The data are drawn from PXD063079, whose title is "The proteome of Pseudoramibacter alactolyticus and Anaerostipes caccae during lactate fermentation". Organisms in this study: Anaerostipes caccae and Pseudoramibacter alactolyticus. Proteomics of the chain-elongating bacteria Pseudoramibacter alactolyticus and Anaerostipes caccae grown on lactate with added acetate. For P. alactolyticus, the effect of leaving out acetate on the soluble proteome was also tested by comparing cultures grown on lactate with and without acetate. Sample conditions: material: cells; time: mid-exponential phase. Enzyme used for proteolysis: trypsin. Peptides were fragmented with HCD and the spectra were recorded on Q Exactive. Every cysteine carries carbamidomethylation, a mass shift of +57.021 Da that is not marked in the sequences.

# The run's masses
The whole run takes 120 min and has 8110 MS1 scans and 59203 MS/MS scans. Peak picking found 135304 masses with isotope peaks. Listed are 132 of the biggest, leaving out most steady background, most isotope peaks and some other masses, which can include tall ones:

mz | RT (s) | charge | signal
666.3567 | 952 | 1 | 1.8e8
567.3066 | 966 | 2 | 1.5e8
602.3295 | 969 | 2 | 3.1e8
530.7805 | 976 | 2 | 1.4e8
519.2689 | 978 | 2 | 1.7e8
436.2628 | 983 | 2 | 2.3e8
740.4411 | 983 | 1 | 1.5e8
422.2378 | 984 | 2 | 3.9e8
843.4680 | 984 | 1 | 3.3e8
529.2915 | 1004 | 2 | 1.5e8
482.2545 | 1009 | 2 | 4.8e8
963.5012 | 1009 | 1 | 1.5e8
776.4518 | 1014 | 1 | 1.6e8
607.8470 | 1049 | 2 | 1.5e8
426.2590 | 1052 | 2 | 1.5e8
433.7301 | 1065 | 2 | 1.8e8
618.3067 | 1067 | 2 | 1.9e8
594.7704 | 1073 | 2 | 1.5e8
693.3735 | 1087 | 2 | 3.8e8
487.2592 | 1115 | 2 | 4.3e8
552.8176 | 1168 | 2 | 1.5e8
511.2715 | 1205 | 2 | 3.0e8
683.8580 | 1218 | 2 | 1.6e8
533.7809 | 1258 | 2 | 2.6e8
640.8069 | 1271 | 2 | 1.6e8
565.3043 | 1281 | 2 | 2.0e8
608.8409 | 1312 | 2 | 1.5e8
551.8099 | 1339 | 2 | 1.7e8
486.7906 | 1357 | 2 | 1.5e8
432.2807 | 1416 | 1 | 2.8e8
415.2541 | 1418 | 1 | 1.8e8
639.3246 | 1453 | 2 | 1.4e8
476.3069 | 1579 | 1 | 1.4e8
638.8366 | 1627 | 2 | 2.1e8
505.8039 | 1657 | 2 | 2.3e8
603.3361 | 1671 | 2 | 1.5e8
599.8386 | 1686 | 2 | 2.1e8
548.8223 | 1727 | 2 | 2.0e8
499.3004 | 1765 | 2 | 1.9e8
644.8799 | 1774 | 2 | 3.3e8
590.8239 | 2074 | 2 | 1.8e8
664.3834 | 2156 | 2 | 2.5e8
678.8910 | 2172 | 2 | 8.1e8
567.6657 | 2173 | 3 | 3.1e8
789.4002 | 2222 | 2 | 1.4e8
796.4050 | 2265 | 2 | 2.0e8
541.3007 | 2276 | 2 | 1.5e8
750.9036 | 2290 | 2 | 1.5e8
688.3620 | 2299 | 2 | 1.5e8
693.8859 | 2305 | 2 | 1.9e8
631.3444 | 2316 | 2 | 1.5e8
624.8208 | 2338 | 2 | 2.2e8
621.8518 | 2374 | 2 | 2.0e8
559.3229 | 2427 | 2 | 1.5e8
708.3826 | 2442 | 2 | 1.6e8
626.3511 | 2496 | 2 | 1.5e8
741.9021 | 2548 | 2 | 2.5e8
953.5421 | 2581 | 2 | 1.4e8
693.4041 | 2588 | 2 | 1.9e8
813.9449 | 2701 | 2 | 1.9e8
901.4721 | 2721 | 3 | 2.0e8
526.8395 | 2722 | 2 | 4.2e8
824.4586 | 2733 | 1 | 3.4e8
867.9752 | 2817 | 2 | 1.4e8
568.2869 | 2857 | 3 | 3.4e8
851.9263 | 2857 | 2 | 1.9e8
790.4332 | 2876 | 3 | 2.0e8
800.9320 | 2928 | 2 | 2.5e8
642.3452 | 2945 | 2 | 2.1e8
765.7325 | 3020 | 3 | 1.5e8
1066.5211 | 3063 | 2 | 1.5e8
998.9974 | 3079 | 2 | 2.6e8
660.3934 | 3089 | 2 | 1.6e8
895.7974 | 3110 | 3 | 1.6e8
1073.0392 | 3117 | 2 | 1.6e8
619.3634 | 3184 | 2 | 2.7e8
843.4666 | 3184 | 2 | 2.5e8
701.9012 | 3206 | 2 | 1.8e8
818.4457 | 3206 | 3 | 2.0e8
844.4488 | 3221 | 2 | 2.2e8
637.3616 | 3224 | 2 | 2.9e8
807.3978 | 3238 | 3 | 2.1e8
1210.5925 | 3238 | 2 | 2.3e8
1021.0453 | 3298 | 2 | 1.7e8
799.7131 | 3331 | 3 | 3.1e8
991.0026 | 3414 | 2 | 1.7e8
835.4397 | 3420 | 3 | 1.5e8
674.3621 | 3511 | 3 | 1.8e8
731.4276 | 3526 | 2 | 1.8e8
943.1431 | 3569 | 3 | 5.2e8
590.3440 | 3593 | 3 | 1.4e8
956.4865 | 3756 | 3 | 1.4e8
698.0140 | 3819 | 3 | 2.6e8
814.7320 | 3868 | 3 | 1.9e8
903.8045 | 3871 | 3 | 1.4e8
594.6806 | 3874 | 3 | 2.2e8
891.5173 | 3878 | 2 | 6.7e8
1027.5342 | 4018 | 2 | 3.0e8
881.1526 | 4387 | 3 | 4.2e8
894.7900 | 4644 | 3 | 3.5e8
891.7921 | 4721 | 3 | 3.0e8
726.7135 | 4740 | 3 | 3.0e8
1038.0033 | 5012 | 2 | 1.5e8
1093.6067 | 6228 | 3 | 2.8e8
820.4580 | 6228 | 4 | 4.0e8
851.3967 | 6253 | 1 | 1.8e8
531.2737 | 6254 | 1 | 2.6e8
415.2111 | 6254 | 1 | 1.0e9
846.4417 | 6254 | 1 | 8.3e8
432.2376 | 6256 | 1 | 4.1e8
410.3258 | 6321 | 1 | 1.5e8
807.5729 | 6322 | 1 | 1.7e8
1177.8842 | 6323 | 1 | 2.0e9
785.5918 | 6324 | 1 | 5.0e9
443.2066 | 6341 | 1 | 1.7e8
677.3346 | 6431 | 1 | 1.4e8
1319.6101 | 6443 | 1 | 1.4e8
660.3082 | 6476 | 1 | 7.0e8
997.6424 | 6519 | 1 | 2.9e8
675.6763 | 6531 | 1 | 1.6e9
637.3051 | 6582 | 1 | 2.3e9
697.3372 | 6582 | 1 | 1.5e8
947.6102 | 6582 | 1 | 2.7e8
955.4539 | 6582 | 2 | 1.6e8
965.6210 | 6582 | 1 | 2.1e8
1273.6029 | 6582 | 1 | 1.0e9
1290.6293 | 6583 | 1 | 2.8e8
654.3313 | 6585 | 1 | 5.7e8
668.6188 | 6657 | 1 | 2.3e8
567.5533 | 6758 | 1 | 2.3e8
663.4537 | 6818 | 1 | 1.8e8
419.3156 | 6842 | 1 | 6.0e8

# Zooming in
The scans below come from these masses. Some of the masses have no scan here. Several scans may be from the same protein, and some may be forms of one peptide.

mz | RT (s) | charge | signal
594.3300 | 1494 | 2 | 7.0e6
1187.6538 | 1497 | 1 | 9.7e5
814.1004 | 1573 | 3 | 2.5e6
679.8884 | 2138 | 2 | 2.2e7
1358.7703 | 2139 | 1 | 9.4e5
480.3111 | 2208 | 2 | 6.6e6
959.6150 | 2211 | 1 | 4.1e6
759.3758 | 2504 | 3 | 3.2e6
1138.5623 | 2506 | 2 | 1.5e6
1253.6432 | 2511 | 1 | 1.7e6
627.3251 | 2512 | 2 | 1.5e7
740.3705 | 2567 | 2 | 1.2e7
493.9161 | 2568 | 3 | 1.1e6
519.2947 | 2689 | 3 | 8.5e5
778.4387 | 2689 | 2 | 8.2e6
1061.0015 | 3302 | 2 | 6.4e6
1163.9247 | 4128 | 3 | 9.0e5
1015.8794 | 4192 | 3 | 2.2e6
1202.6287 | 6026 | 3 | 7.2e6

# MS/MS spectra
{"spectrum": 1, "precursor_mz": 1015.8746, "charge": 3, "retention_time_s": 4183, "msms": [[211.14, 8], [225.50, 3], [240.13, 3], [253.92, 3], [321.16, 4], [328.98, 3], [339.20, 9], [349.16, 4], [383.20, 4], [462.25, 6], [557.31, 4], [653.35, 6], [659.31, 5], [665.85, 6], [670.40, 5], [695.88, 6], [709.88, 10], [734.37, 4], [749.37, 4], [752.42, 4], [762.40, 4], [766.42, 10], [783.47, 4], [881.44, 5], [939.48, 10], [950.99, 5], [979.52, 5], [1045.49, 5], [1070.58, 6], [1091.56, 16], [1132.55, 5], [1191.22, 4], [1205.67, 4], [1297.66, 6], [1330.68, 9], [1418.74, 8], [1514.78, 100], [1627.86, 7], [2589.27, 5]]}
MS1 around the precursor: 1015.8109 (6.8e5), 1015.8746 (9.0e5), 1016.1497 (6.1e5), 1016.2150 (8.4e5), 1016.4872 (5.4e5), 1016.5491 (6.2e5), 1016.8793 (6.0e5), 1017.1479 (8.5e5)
Top candidate: IPIQFALTWPNHLPSPAAPLDFETLTR [highly likely]
Fragment annotation:
211.14 → b2
240.13 → int. PAA
339.20 → int. PIQ
349.16 → int. PNH
557.31 → int. PIQFA
665.85 → y12 2+
670.40 → b6
709.88 → b12 2+
749.37 → y6-NH3
766.42 → y6
783.47 → b7
881.44 → y7
979.52 → y18-H2O 2+
1070.58 → b9
1091.56 → y9
1297.66 → y23 2+
1330.68 → y12
1418.74 → b12
1514.78 → y14
1627.86 → y15

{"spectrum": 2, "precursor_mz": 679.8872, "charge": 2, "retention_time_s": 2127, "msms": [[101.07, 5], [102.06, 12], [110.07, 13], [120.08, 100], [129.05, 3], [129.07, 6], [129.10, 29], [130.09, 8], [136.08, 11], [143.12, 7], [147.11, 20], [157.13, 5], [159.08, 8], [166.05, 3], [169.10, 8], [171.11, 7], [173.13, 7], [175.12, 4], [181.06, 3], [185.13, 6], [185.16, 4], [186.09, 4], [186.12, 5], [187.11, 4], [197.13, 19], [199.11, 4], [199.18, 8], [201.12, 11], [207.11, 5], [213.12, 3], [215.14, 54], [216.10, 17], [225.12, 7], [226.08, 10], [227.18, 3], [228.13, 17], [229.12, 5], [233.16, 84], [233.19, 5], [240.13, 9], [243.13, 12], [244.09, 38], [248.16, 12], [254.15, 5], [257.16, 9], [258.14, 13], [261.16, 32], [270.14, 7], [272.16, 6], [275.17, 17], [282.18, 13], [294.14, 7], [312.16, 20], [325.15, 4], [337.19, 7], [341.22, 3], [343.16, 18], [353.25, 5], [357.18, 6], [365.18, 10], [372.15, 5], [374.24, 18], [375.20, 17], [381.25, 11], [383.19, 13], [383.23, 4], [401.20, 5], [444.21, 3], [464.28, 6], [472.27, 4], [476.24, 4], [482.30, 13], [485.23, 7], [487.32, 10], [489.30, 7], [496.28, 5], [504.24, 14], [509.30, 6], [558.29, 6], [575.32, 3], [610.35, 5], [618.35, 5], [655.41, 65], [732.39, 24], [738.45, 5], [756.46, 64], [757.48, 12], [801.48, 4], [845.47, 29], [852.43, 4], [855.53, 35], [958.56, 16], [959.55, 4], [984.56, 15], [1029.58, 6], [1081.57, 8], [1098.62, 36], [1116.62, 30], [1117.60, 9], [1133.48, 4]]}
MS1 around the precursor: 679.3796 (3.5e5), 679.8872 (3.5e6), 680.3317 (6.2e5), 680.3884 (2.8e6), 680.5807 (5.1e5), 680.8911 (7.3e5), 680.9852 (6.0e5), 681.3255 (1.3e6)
Top candidate: EISALLNEQITK [highly likely]
Fragment annotation:
101.07 → immonium Q
102.06 → a1
129.10 → y1-H2O
130.09 → y1-NH3
147.11 → y1
215.14 → a2
225.12 → b2-H2O
243.13 → b2
248.16 → y2
254.15 → int. ISA-H2O
272.16 → int. ISA
312.16 → b3-H2O
341.22 → int. LLN
357.18 → int. LNE
372.15 → int. NEQ
383.19 → b4-H2O
401.20 → b4
472.27 → y4-NH3
485.23 → int. LNEQ
489.30 → y4
496.28 → b5-H2O
618.35 → y5
732.39 → y6
845.47 → y7
958.56 → y8
1029.58 → y9
1098.62 → y10-H2O
1116.62 → y10

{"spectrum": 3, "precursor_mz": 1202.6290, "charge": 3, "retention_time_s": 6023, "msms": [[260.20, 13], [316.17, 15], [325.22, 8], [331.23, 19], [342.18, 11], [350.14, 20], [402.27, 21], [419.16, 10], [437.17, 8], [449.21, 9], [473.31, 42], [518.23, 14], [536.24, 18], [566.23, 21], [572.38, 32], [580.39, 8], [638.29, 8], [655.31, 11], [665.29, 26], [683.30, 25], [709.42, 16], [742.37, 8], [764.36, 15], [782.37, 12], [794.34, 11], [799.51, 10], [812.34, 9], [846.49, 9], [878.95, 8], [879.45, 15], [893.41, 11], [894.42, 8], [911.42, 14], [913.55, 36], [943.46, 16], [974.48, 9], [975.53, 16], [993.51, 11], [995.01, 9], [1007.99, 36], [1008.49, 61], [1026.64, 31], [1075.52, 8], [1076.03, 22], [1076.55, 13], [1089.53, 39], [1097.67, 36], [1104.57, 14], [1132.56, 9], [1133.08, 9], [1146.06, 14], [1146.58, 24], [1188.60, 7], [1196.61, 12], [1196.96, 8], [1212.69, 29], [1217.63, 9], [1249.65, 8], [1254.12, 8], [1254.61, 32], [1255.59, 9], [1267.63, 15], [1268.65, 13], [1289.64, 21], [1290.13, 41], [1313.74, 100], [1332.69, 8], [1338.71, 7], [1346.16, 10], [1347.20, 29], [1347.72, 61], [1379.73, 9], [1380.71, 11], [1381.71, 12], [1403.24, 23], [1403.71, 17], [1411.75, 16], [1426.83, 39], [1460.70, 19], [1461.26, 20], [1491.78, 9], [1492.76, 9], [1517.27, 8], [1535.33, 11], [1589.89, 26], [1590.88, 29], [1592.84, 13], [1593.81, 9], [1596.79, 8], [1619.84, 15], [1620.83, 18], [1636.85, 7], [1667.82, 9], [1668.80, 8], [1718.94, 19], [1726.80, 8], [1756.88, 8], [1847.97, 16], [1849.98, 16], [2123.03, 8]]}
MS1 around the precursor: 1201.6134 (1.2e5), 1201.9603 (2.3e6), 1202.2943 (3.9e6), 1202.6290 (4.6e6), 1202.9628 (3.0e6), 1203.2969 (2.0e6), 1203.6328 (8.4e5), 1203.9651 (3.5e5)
Top candidate: VSFSDFVEPVKAALEHEEYITDAINNIVAAAIK with an M+2 precursor [almost certain]
Fragment annotation:
260.20 → y2
316.17 → b3-H2O
325.22 → int. PVK
331.23 → y3
342.18 → int. INN
350.14 → int. FSD
402.27 → y4
437.17 → int. SFSD
449.21 → int. SDFV
473.31 → y5
518.23 → b5-H2O
536.24 → b5
572.38 → y6
580.39 → int. PVKAAL
655.31 → a6
665.29 → b6-H2O
683.30 → b6
764.36 → b7-H2O
782.37 → b7
799.51 → y8
878.95 → b16 2+
879.45 → b16 2+ iso1
893.41 → b8-H2O
911.42 → b8
913.55 → y9
943.46 → b17 2+
1007.99 → b18 2+
1008.49 → b18 2+ iso1
1026.64 → y10
1089.53 → b19 2+
1097.67 → y11
1146.06 → b20 2+
1196.61 → b21 2+
1212.69 → y12
1217.63 → b11-H2O
1254.12 → b22 2+
1289.64 → b23 2+
1313.74 → y13
1338.71 → y25-NH3 2+
1346.16 → b24 2+
1403.24 → y26-NH3 2+
1411.75 → y26 2+
1426.83 → y14
1461.26 → y27 2+
1589.89 → y15
1590.88 → y15 iso1
1619.84 → b15
1718.94 → y16
1756.88 → b16
1847.97 → y17

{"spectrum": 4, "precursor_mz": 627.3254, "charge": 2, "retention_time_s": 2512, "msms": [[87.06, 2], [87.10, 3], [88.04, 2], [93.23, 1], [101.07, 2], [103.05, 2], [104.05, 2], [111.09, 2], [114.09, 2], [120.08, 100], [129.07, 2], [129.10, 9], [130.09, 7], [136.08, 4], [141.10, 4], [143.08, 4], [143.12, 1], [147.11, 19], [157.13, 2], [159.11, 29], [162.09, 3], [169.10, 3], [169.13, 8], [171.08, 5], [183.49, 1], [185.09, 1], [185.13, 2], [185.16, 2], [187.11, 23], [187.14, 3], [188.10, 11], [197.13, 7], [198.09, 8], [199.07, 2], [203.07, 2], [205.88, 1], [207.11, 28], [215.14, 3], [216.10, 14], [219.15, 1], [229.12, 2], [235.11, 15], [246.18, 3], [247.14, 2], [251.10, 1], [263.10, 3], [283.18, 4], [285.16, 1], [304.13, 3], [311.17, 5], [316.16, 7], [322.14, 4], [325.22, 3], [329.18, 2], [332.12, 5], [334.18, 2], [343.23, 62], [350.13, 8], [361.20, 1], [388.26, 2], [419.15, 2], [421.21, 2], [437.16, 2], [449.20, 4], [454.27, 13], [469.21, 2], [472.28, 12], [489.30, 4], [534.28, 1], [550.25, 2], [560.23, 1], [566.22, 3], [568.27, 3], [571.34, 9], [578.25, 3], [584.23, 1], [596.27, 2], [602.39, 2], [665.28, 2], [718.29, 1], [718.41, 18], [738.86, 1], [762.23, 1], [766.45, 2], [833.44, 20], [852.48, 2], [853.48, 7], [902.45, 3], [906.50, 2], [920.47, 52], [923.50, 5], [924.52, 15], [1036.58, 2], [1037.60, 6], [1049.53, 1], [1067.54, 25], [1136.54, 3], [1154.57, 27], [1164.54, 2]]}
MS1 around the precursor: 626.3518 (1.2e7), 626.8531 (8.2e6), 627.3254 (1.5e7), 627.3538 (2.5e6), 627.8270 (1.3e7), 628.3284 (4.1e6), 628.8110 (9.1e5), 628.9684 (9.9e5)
Top candidate: VSFSDFVEPVK [almost certain]
Fragment annotation:
88.04 → immonium D
120.08 → immonium F
129.10 → y1-H2O
130.09 → y1-NH3
147.11 → y1
159.11 → a2
169.10 → b2-H2O
169.13 → int. PV-CO
187.11 → b2
197.13 → int. PV
203.07 → int. SD
207.11 → int. SF-CO
219.15 → int. FV-CO
229.12 → int. VE
235.11 → int. SF
246.18 → y2
247.14 → int. FV
263.10 → int. DF
304.13 → int. SFS-H2O
316.16 → b3-H2O
322.14 → int. SFS
325.22 → y3-H2O
332.12 → int. FSD-H2O
334.18 → b3
343.23 → y3
350.13 → int. FSD
421.21 → b4
437.16 → int. SFSD
449.20 → int. SDFV
454.27 → y4-H2O
472.28 → y4
534.28 → y9 2+
571.34 → y5
718.41 → y6
833.44 → y7
920.47 → y8
1049.53 → y9-H2O
1067.54 → y9
1154.57 → y10
Probably co-isolated: NTIASYLTQIK, 2+, precursor 626.35. Ions: b2 216.10, b3 329.18, y3 388.26, y4 489.30, y5 602.39, y7 852.48

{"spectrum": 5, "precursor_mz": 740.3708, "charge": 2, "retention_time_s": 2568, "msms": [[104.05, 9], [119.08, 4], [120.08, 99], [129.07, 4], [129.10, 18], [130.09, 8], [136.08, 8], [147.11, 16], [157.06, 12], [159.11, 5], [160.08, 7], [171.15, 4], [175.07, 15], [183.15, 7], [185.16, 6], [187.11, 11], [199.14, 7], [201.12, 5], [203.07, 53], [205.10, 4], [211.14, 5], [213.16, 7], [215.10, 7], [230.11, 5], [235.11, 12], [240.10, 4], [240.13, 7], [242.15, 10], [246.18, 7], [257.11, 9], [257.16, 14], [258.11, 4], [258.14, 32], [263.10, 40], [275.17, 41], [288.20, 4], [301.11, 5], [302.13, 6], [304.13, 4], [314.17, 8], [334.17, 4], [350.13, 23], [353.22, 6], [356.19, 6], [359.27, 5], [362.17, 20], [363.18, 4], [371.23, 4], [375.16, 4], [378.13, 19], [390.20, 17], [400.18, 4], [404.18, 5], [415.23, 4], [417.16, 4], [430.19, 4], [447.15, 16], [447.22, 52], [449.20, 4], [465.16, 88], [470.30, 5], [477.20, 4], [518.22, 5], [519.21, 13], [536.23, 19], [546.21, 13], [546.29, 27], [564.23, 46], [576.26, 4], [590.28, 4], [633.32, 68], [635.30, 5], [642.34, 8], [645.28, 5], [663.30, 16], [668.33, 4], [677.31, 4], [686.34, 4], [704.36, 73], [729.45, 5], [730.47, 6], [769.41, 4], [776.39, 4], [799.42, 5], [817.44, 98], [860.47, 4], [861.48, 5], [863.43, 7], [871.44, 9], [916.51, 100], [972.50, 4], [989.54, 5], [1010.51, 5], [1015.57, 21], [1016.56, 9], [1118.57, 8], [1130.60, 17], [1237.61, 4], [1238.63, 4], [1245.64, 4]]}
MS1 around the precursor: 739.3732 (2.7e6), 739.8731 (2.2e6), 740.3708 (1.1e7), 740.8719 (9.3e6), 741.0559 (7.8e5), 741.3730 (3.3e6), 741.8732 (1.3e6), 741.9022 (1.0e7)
Top candidate: SDFDVVLASVGDQK [almost certain]
Fragment annotation:
120.08 → immonium F
129.10 → y1-H2O
130.09 → y1-NH3
147.11 → y1
159.11 → int. SV-CO
171.15 → int. VV-CO
175.07 → a2
185.16 → int. VL-CO
187.11 → int. SV
199.14 → int. VV
203.07 → b2
213.16 → int. VL
215.10 → int. DV
235.11 → int. DF-CO
257.16 → y2-H2O
258.14 → y2-NH3
263.10 → int. DF
275.17 → y2
301.11 → int. GDQ
314.17 → int. DVV
350.13 → b3
362.17 → int. FDV
371.23 → int. VLAS
378.13 → int. DFD
390.20 → y3
430.19 → y4-NH3
447.15 → b4-H2O
447.22 → y4
465.16 → b4
477.20 → int. DFDV
536.23 → a5
546.21 → b5-H2O
546.29 → y5
564.23 → b5
633.32 → y6
635.30 → a6
663.30 → b6
686.34 → y7-H2O
704.36 → y7
776.39 → b7
799.42 → y8-H2O
817.44 → y8
916.51 → y9
1015.57 → y10
1130.60 → y11

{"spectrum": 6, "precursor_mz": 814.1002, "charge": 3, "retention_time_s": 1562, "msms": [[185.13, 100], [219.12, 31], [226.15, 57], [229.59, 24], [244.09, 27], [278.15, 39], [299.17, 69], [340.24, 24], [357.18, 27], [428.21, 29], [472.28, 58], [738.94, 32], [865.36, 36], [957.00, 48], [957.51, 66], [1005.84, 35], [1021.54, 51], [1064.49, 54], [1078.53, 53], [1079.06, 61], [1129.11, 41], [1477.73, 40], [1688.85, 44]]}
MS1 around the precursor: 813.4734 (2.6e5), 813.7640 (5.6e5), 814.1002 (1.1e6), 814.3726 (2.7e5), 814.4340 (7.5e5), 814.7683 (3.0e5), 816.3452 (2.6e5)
Top candidate: ALVDGAPKPLKEGVAKEEAEEMK with an M+1 precursor [highly likely]
Fragment annotation:
185.13 → b2
244.09 → int. DGA
278.15 → y2
357.18 → int. EGVA
865.36 → y7
957.00 → y17 2+
957.51 → y17 2+ iso1
1064.49 → y9

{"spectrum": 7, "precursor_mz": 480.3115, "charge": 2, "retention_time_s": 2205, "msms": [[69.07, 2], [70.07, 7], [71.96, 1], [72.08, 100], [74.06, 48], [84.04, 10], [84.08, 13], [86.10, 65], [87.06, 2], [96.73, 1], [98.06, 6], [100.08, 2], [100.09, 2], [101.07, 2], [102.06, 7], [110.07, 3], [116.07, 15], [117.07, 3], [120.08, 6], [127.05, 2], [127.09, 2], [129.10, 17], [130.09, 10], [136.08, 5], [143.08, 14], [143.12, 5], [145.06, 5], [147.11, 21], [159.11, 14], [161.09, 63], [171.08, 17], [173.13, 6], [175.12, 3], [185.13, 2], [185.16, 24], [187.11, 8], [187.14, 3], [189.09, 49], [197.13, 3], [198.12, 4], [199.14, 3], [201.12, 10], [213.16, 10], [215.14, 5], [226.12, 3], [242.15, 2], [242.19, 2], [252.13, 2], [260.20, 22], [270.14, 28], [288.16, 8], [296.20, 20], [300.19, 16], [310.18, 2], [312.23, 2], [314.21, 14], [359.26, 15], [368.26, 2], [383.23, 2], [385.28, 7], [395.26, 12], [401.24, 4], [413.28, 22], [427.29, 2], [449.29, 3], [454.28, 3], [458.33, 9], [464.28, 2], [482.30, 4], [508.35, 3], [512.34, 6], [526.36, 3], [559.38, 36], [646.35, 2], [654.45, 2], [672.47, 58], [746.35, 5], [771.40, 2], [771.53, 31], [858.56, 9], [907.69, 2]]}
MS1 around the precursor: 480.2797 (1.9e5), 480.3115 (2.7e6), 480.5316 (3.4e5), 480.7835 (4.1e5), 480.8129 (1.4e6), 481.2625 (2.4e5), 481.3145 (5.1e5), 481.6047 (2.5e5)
Top candidate: TSVLTVVLK [almost certain]
Fragment annotation:
72.08 → immonium V
74.06 → a1
84.08 → immonium K-NH3
86.10 → immonium L/I
129.10 → y1-H2O
130.09 → y1-NH3
147.11 → y1
159.11 → int. SV-CO
161.09 → a2
171.08 → b2-H2O
173.13 → int. TV-CO
185.16 → int. VL-CO
187.11 → int. SV
187.14 → int. LT-CO
189.09 → b2
197.13 → int. LT-H2O
199.14 → int. VV
201.12 → int. TV
213.16 → int. VL
215.14 → int. LT
242.19 → y2-H2O
260.20 → y2
270.14 → b3-H2O
288.16 → b3
296.20 → int. VLT-H2O
300.19 → int. SVL
312.23 → int. VVL
314.21 → int. VLT
359.26 → y3
383.23 → b4-H2O
401.24 → b4
413.28 → int. VLTV
458.33 → y4
559.38 → y5
654.45 → y6-H2O
672.47 → y6
771.53 → y7
858.56 → y8

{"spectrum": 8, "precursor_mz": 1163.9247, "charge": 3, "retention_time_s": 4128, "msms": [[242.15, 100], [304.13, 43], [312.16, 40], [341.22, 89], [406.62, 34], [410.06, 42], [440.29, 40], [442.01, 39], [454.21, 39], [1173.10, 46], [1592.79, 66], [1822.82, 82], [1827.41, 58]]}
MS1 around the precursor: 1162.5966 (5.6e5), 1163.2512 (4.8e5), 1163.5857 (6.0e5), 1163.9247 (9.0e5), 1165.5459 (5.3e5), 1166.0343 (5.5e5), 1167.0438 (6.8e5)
Top candidate: IQVVIQPQSVIHSMVAYEDGSILAQLGSSDM[Oxidation]R with an M+2 precursor [less likely] / IQVVIQPQSVIHSM[Oxidation]VAYEDGSILAQLGSSDMR with an M+2 precursor [less likely]
Fragment annotation, assuming the first:
242.15 → b2
341.22 → b3
440.29 → b4

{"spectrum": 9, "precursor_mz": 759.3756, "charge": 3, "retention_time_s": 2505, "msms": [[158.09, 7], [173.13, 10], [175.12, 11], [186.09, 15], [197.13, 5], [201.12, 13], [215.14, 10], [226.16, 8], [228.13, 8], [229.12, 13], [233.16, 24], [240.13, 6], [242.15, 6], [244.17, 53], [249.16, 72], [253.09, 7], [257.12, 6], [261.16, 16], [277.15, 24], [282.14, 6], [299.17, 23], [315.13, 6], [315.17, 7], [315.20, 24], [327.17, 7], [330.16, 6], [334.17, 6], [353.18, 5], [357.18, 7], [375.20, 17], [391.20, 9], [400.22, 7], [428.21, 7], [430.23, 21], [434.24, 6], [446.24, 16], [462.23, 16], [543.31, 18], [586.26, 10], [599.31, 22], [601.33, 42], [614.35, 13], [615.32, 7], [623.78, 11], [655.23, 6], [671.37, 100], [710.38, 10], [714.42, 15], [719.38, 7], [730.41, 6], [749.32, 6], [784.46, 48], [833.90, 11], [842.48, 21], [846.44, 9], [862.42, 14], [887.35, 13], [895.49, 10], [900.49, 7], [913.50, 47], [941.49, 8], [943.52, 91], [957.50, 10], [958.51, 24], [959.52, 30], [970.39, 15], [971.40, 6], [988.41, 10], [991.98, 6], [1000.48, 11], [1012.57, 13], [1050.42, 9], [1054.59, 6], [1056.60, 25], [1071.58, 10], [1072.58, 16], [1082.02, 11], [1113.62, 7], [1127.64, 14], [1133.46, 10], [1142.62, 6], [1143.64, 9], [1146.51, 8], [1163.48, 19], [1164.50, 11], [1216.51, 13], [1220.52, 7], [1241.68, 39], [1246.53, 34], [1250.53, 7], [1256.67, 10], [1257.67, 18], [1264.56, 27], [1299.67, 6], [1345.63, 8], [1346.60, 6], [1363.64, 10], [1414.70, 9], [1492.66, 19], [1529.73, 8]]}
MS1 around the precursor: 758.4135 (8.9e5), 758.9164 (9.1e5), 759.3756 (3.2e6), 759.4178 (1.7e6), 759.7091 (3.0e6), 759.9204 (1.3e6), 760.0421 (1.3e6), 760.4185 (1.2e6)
Top candidate: IYGYLHDN[Deamidated]GETVELGALDAPK [highly likely]
Fragment annotation:
173.13 → int. TV-CO
201.12 → int. TV
226.16 → y2-H2O
229.12 → int. VE
242.15 → int. LGA
244.17 → y2
249.16 → a2
253.09 → int. HD
277.15 → b2
315.20 → y3
330.16 → int. ETV
334.17 → b3
357.18 → int. GALD
430.23 → y4
543.31 → y5
614.35 → y6
623.78 → b11-H2O 2+
671.37 → y7
784.46 → y8
833.90 → y16 2+
862.42 → b7
895.49 → y9-H2O
913.50 → y9
991.98 → y19-NH3 2+
1000.48 → y19 2+
1012.57 → y10
1082.02 → y20 2+
1113.62 → y11
1163.48 → b10
1246.53 → b11-H2O
1264.56 → b11
1299.67 → y13
1346.60 → b12-NH3
1414.70 → y14
1492.66 → b13
1529.73 → y15

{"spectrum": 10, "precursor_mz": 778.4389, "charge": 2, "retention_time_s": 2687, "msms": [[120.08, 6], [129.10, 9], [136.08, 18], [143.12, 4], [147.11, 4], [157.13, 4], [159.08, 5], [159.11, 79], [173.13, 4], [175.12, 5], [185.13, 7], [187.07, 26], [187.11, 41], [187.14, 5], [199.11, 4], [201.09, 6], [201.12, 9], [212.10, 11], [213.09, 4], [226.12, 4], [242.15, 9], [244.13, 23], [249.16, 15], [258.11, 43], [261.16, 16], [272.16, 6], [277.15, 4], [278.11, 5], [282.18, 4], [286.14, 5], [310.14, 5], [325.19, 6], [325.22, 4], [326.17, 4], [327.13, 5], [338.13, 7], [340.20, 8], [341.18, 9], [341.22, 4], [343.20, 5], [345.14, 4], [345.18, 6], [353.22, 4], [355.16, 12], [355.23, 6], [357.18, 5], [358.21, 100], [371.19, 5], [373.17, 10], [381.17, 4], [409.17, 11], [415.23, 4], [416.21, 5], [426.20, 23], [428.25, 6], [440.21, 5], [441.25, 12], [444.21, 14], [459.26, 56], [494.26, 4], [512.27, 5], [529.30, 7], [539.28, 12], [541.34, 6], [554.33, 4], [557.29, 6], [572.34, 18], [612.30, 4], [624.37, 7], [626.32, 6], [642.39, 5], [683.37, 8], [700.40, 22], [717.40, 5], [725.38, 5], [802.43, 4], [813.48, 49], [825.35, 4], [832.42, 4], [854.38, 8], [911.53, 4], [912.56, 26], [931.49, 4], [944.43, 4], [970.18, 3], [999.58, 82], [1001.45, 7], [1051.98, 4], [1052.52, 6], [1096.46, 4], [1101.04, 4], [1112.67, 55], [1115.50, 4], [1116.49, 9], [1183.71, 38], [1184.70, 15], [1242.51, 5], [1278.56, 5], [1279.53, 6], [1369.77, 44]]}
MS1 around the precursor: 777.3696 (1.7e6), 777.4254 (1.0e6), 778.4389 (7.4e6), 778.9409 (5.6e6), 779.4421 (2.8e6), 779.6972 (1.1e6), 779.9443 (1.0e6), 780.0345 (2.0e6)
Top candidate: SVGEALSVLQLTPNK [almost certain]
Fragment annotation:
129.10 → y1-H2O
147.11 → y1
157.13 → int. AL-CO
159.08 → int. GE-CO
159.11 → a2
173.13 → int. LS-CO
185.13 → int. AL
187.07 → int. GE
187.11 → b2
199.11 → int. TP
201.09 → int. EA
201.12 → int. LS
212.10 → int. PN
226.12 → b3-H2O
242.15 → int. LQ
244.13 → b3
258.11 → int. GEA
261.16 → y2
272.16 → int. ALS
286.14 → int. VGE
325.19 → int. QLT-H2O
340.20 → y3-H2O
341.18 → y3-NH3
341.22 → int. VLQ
343.20 → int. QLT
345.18 → a4
355.16 → b4-H2O
355.23 → int. LQL
357.18 → int. VGEA
358.21 → y3
371.19 → int. GEAL
373.17 → b4
416.21 → a5
426.20 → b5-H2O
428.25 → int. SVLQ
441.25 → y4-H2O
444.21 → b5
459.26 → y4
529.30 → a6
539.28 → b6-H2O
554.33 → y5-H2O
557.29 → b6
572.34 → y5
683.37 → y6-NH3
700.40 → y6
725.38 → b8-H2O
813.48 → y7
912.56 → y8
999.58 → y9
1112.67 → y10
1183.71 → y11
1369.77 → y13

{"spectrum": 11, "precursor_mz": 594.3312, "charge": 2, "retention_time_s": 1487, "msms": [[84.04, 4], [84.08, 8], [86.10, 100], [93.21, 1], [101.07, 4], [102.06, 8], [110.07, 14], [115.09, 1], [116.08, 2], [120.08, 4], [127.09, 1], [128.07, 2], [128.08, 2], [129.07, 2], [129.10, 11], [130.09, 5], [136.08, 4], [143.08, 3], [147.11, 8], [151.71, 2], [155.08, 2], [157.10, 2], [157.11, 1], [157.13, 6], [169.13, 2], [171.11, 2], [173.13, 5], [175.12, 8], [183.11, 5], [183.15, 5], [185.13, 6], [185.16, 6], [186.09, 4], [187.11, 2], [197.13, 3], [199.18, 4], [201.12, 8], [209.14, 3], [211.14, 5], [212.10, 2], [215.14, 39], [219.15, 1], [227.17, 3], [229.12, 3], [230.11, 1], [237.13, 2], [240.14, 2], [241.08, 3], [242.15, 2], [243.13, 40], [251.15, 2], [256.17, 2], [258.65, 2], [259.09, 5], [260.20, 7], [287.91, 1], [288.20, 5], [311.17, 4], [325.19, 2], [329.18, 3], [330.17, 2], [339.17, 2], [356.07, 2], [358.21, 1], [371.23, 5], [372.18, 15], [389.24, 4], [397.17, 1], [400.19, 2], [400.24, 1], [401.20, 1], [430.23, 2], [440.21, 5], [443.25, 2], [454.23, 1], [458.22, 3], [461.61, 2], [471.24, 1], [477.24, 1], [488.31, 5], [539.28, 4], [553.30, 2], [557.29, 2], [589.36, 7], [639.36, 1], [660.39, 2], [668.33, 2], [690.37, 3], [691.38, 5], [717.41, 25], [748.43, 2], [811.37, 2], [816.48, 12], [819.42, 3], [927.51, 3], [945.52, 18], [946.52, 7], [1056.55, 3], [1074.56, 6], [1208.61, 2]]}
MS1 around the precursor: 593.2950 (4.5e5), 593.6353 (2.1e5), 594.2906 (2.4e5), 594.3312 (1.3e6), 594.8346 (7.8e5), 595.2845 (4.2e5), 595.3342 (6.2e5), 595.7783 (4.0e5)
Top candidate: IEEVGATVELK [almost certain]
Fragment annotation:
84.04 → immonium E-H2O
84.08 → immonium K-NH3
86.10 → immonium L/I
101.07 → int. GA-CO
102.06 → immonium E
129.07 → int. GA
129.10 → y1-H2O
130.09 → y1-NH3
147.11 → y1
157.10 → int. VG
173.13 → int. TV-CO
183.11 → int. TV-H2O
201.12 → int. TV
212.10 → int. GAT-H2O
215.14 → a2
229.12 → int. EV
230.11 → int. GAT
241.08 → int. EE-H2O
243.13 → b2
259.09 → int. EE
260.20 → y2
329.18 → int. VGAT
330.17 → int. TVE
371.23 → y3-H2O
372.18 → b3
389.24 → y3
401.20 → int. ATVE
443.25 → int. TVEL
488.31 → y4
589.36 → y5
660.39 → y6
717.41 → y7
816.48 → y8
927.51 → y9-H2O
945.52 → y9
1056.55 → y10-H2O
1074.56 → y10

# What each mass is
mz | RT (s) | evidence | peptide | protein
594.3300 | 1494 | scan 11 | IEEVGATVELK | rplL
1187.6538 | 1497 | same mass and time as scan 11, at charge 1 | IEEVGATVELK | rplL
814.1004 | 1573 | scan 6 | ALVDGAPKPLKEGVAKEEAEEMK with an M+1 precursor | rplL
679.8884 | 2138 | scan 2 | EISALLNEQITK | Ferritin (E6MHZ8)
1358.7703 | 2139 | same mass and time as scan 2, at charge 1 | EISALLNEQITK | Ferritin (E6MHZ8)
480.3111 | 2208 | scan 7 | TSVLTVVLK | rplV
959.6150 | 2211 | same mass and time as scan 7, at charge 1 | TSVLTVVLK | rplV
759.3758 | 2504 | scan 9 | IYGYLHDN[Deamidated]GETVELGALDAPK | Ferritin (E6MHZ8)
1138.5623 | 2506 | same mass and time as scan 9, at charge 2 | IYGYLHDN[Deamidated]GETVELGALDAPK | Ferritin (E6MHZ8)
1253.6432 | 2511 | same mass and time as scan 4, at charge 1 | VSFSDFVEPVK | Ferritin (E6MHZ8)
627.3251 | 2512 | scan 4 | VSFSDFVEPVK | Ferritin (E6MHZ8)
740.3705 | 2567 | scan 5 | SDFDVVLASVGDQK | rplL
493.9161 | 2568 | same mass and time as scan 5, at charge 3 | SDFDVVLASVGDQK | rplL
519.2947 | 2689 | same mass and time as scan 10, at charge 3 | SVGEALSVLQLTPNK | rplV
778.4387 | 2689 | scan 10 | SVGEALSVLQLTPNK | rplV
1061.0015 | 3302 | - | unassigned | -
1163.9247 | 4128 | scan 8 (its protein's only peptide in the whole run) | IQVVIQPQSVIHSMVAYEDGSILAQLGSSDM[Oxidation]R with an M+2 precursor (only a guess) | dxr, if the peptide is right (rests on one peptide)
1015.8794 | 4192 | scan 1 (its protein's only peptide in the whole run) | IPIQFALTWPNHLPSPAAPLDFETLTR | dxr (rests on one peptide)
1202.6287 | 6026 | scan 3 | VSFSDFVEPVKAALEHEEYITDAINNIVAAAIK with an M+2 precursor | Ferritin (E6MHZ8)

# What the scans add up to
- Scans 2, 3, 4 and 9: 4 peptides of Ferritin (HMP0721_1703, E6MHZ8). These scans cover residues 4-15 and 56-109 of its 162 residues.
- Scans 5, 6 and 11: 3 peptides of Large ribosomal subunit protein bL12 (rplL, E6MHS8). These scans cover residues 57-70, 90-112 and 115-125 of its 125 residues.
- Scans 7 and 10: 2 peptides of Large ribosomal subunit protein uL22 (rplV, E6MHM1). These scans cover residues 28-42 and 100-108 of its 114 residues.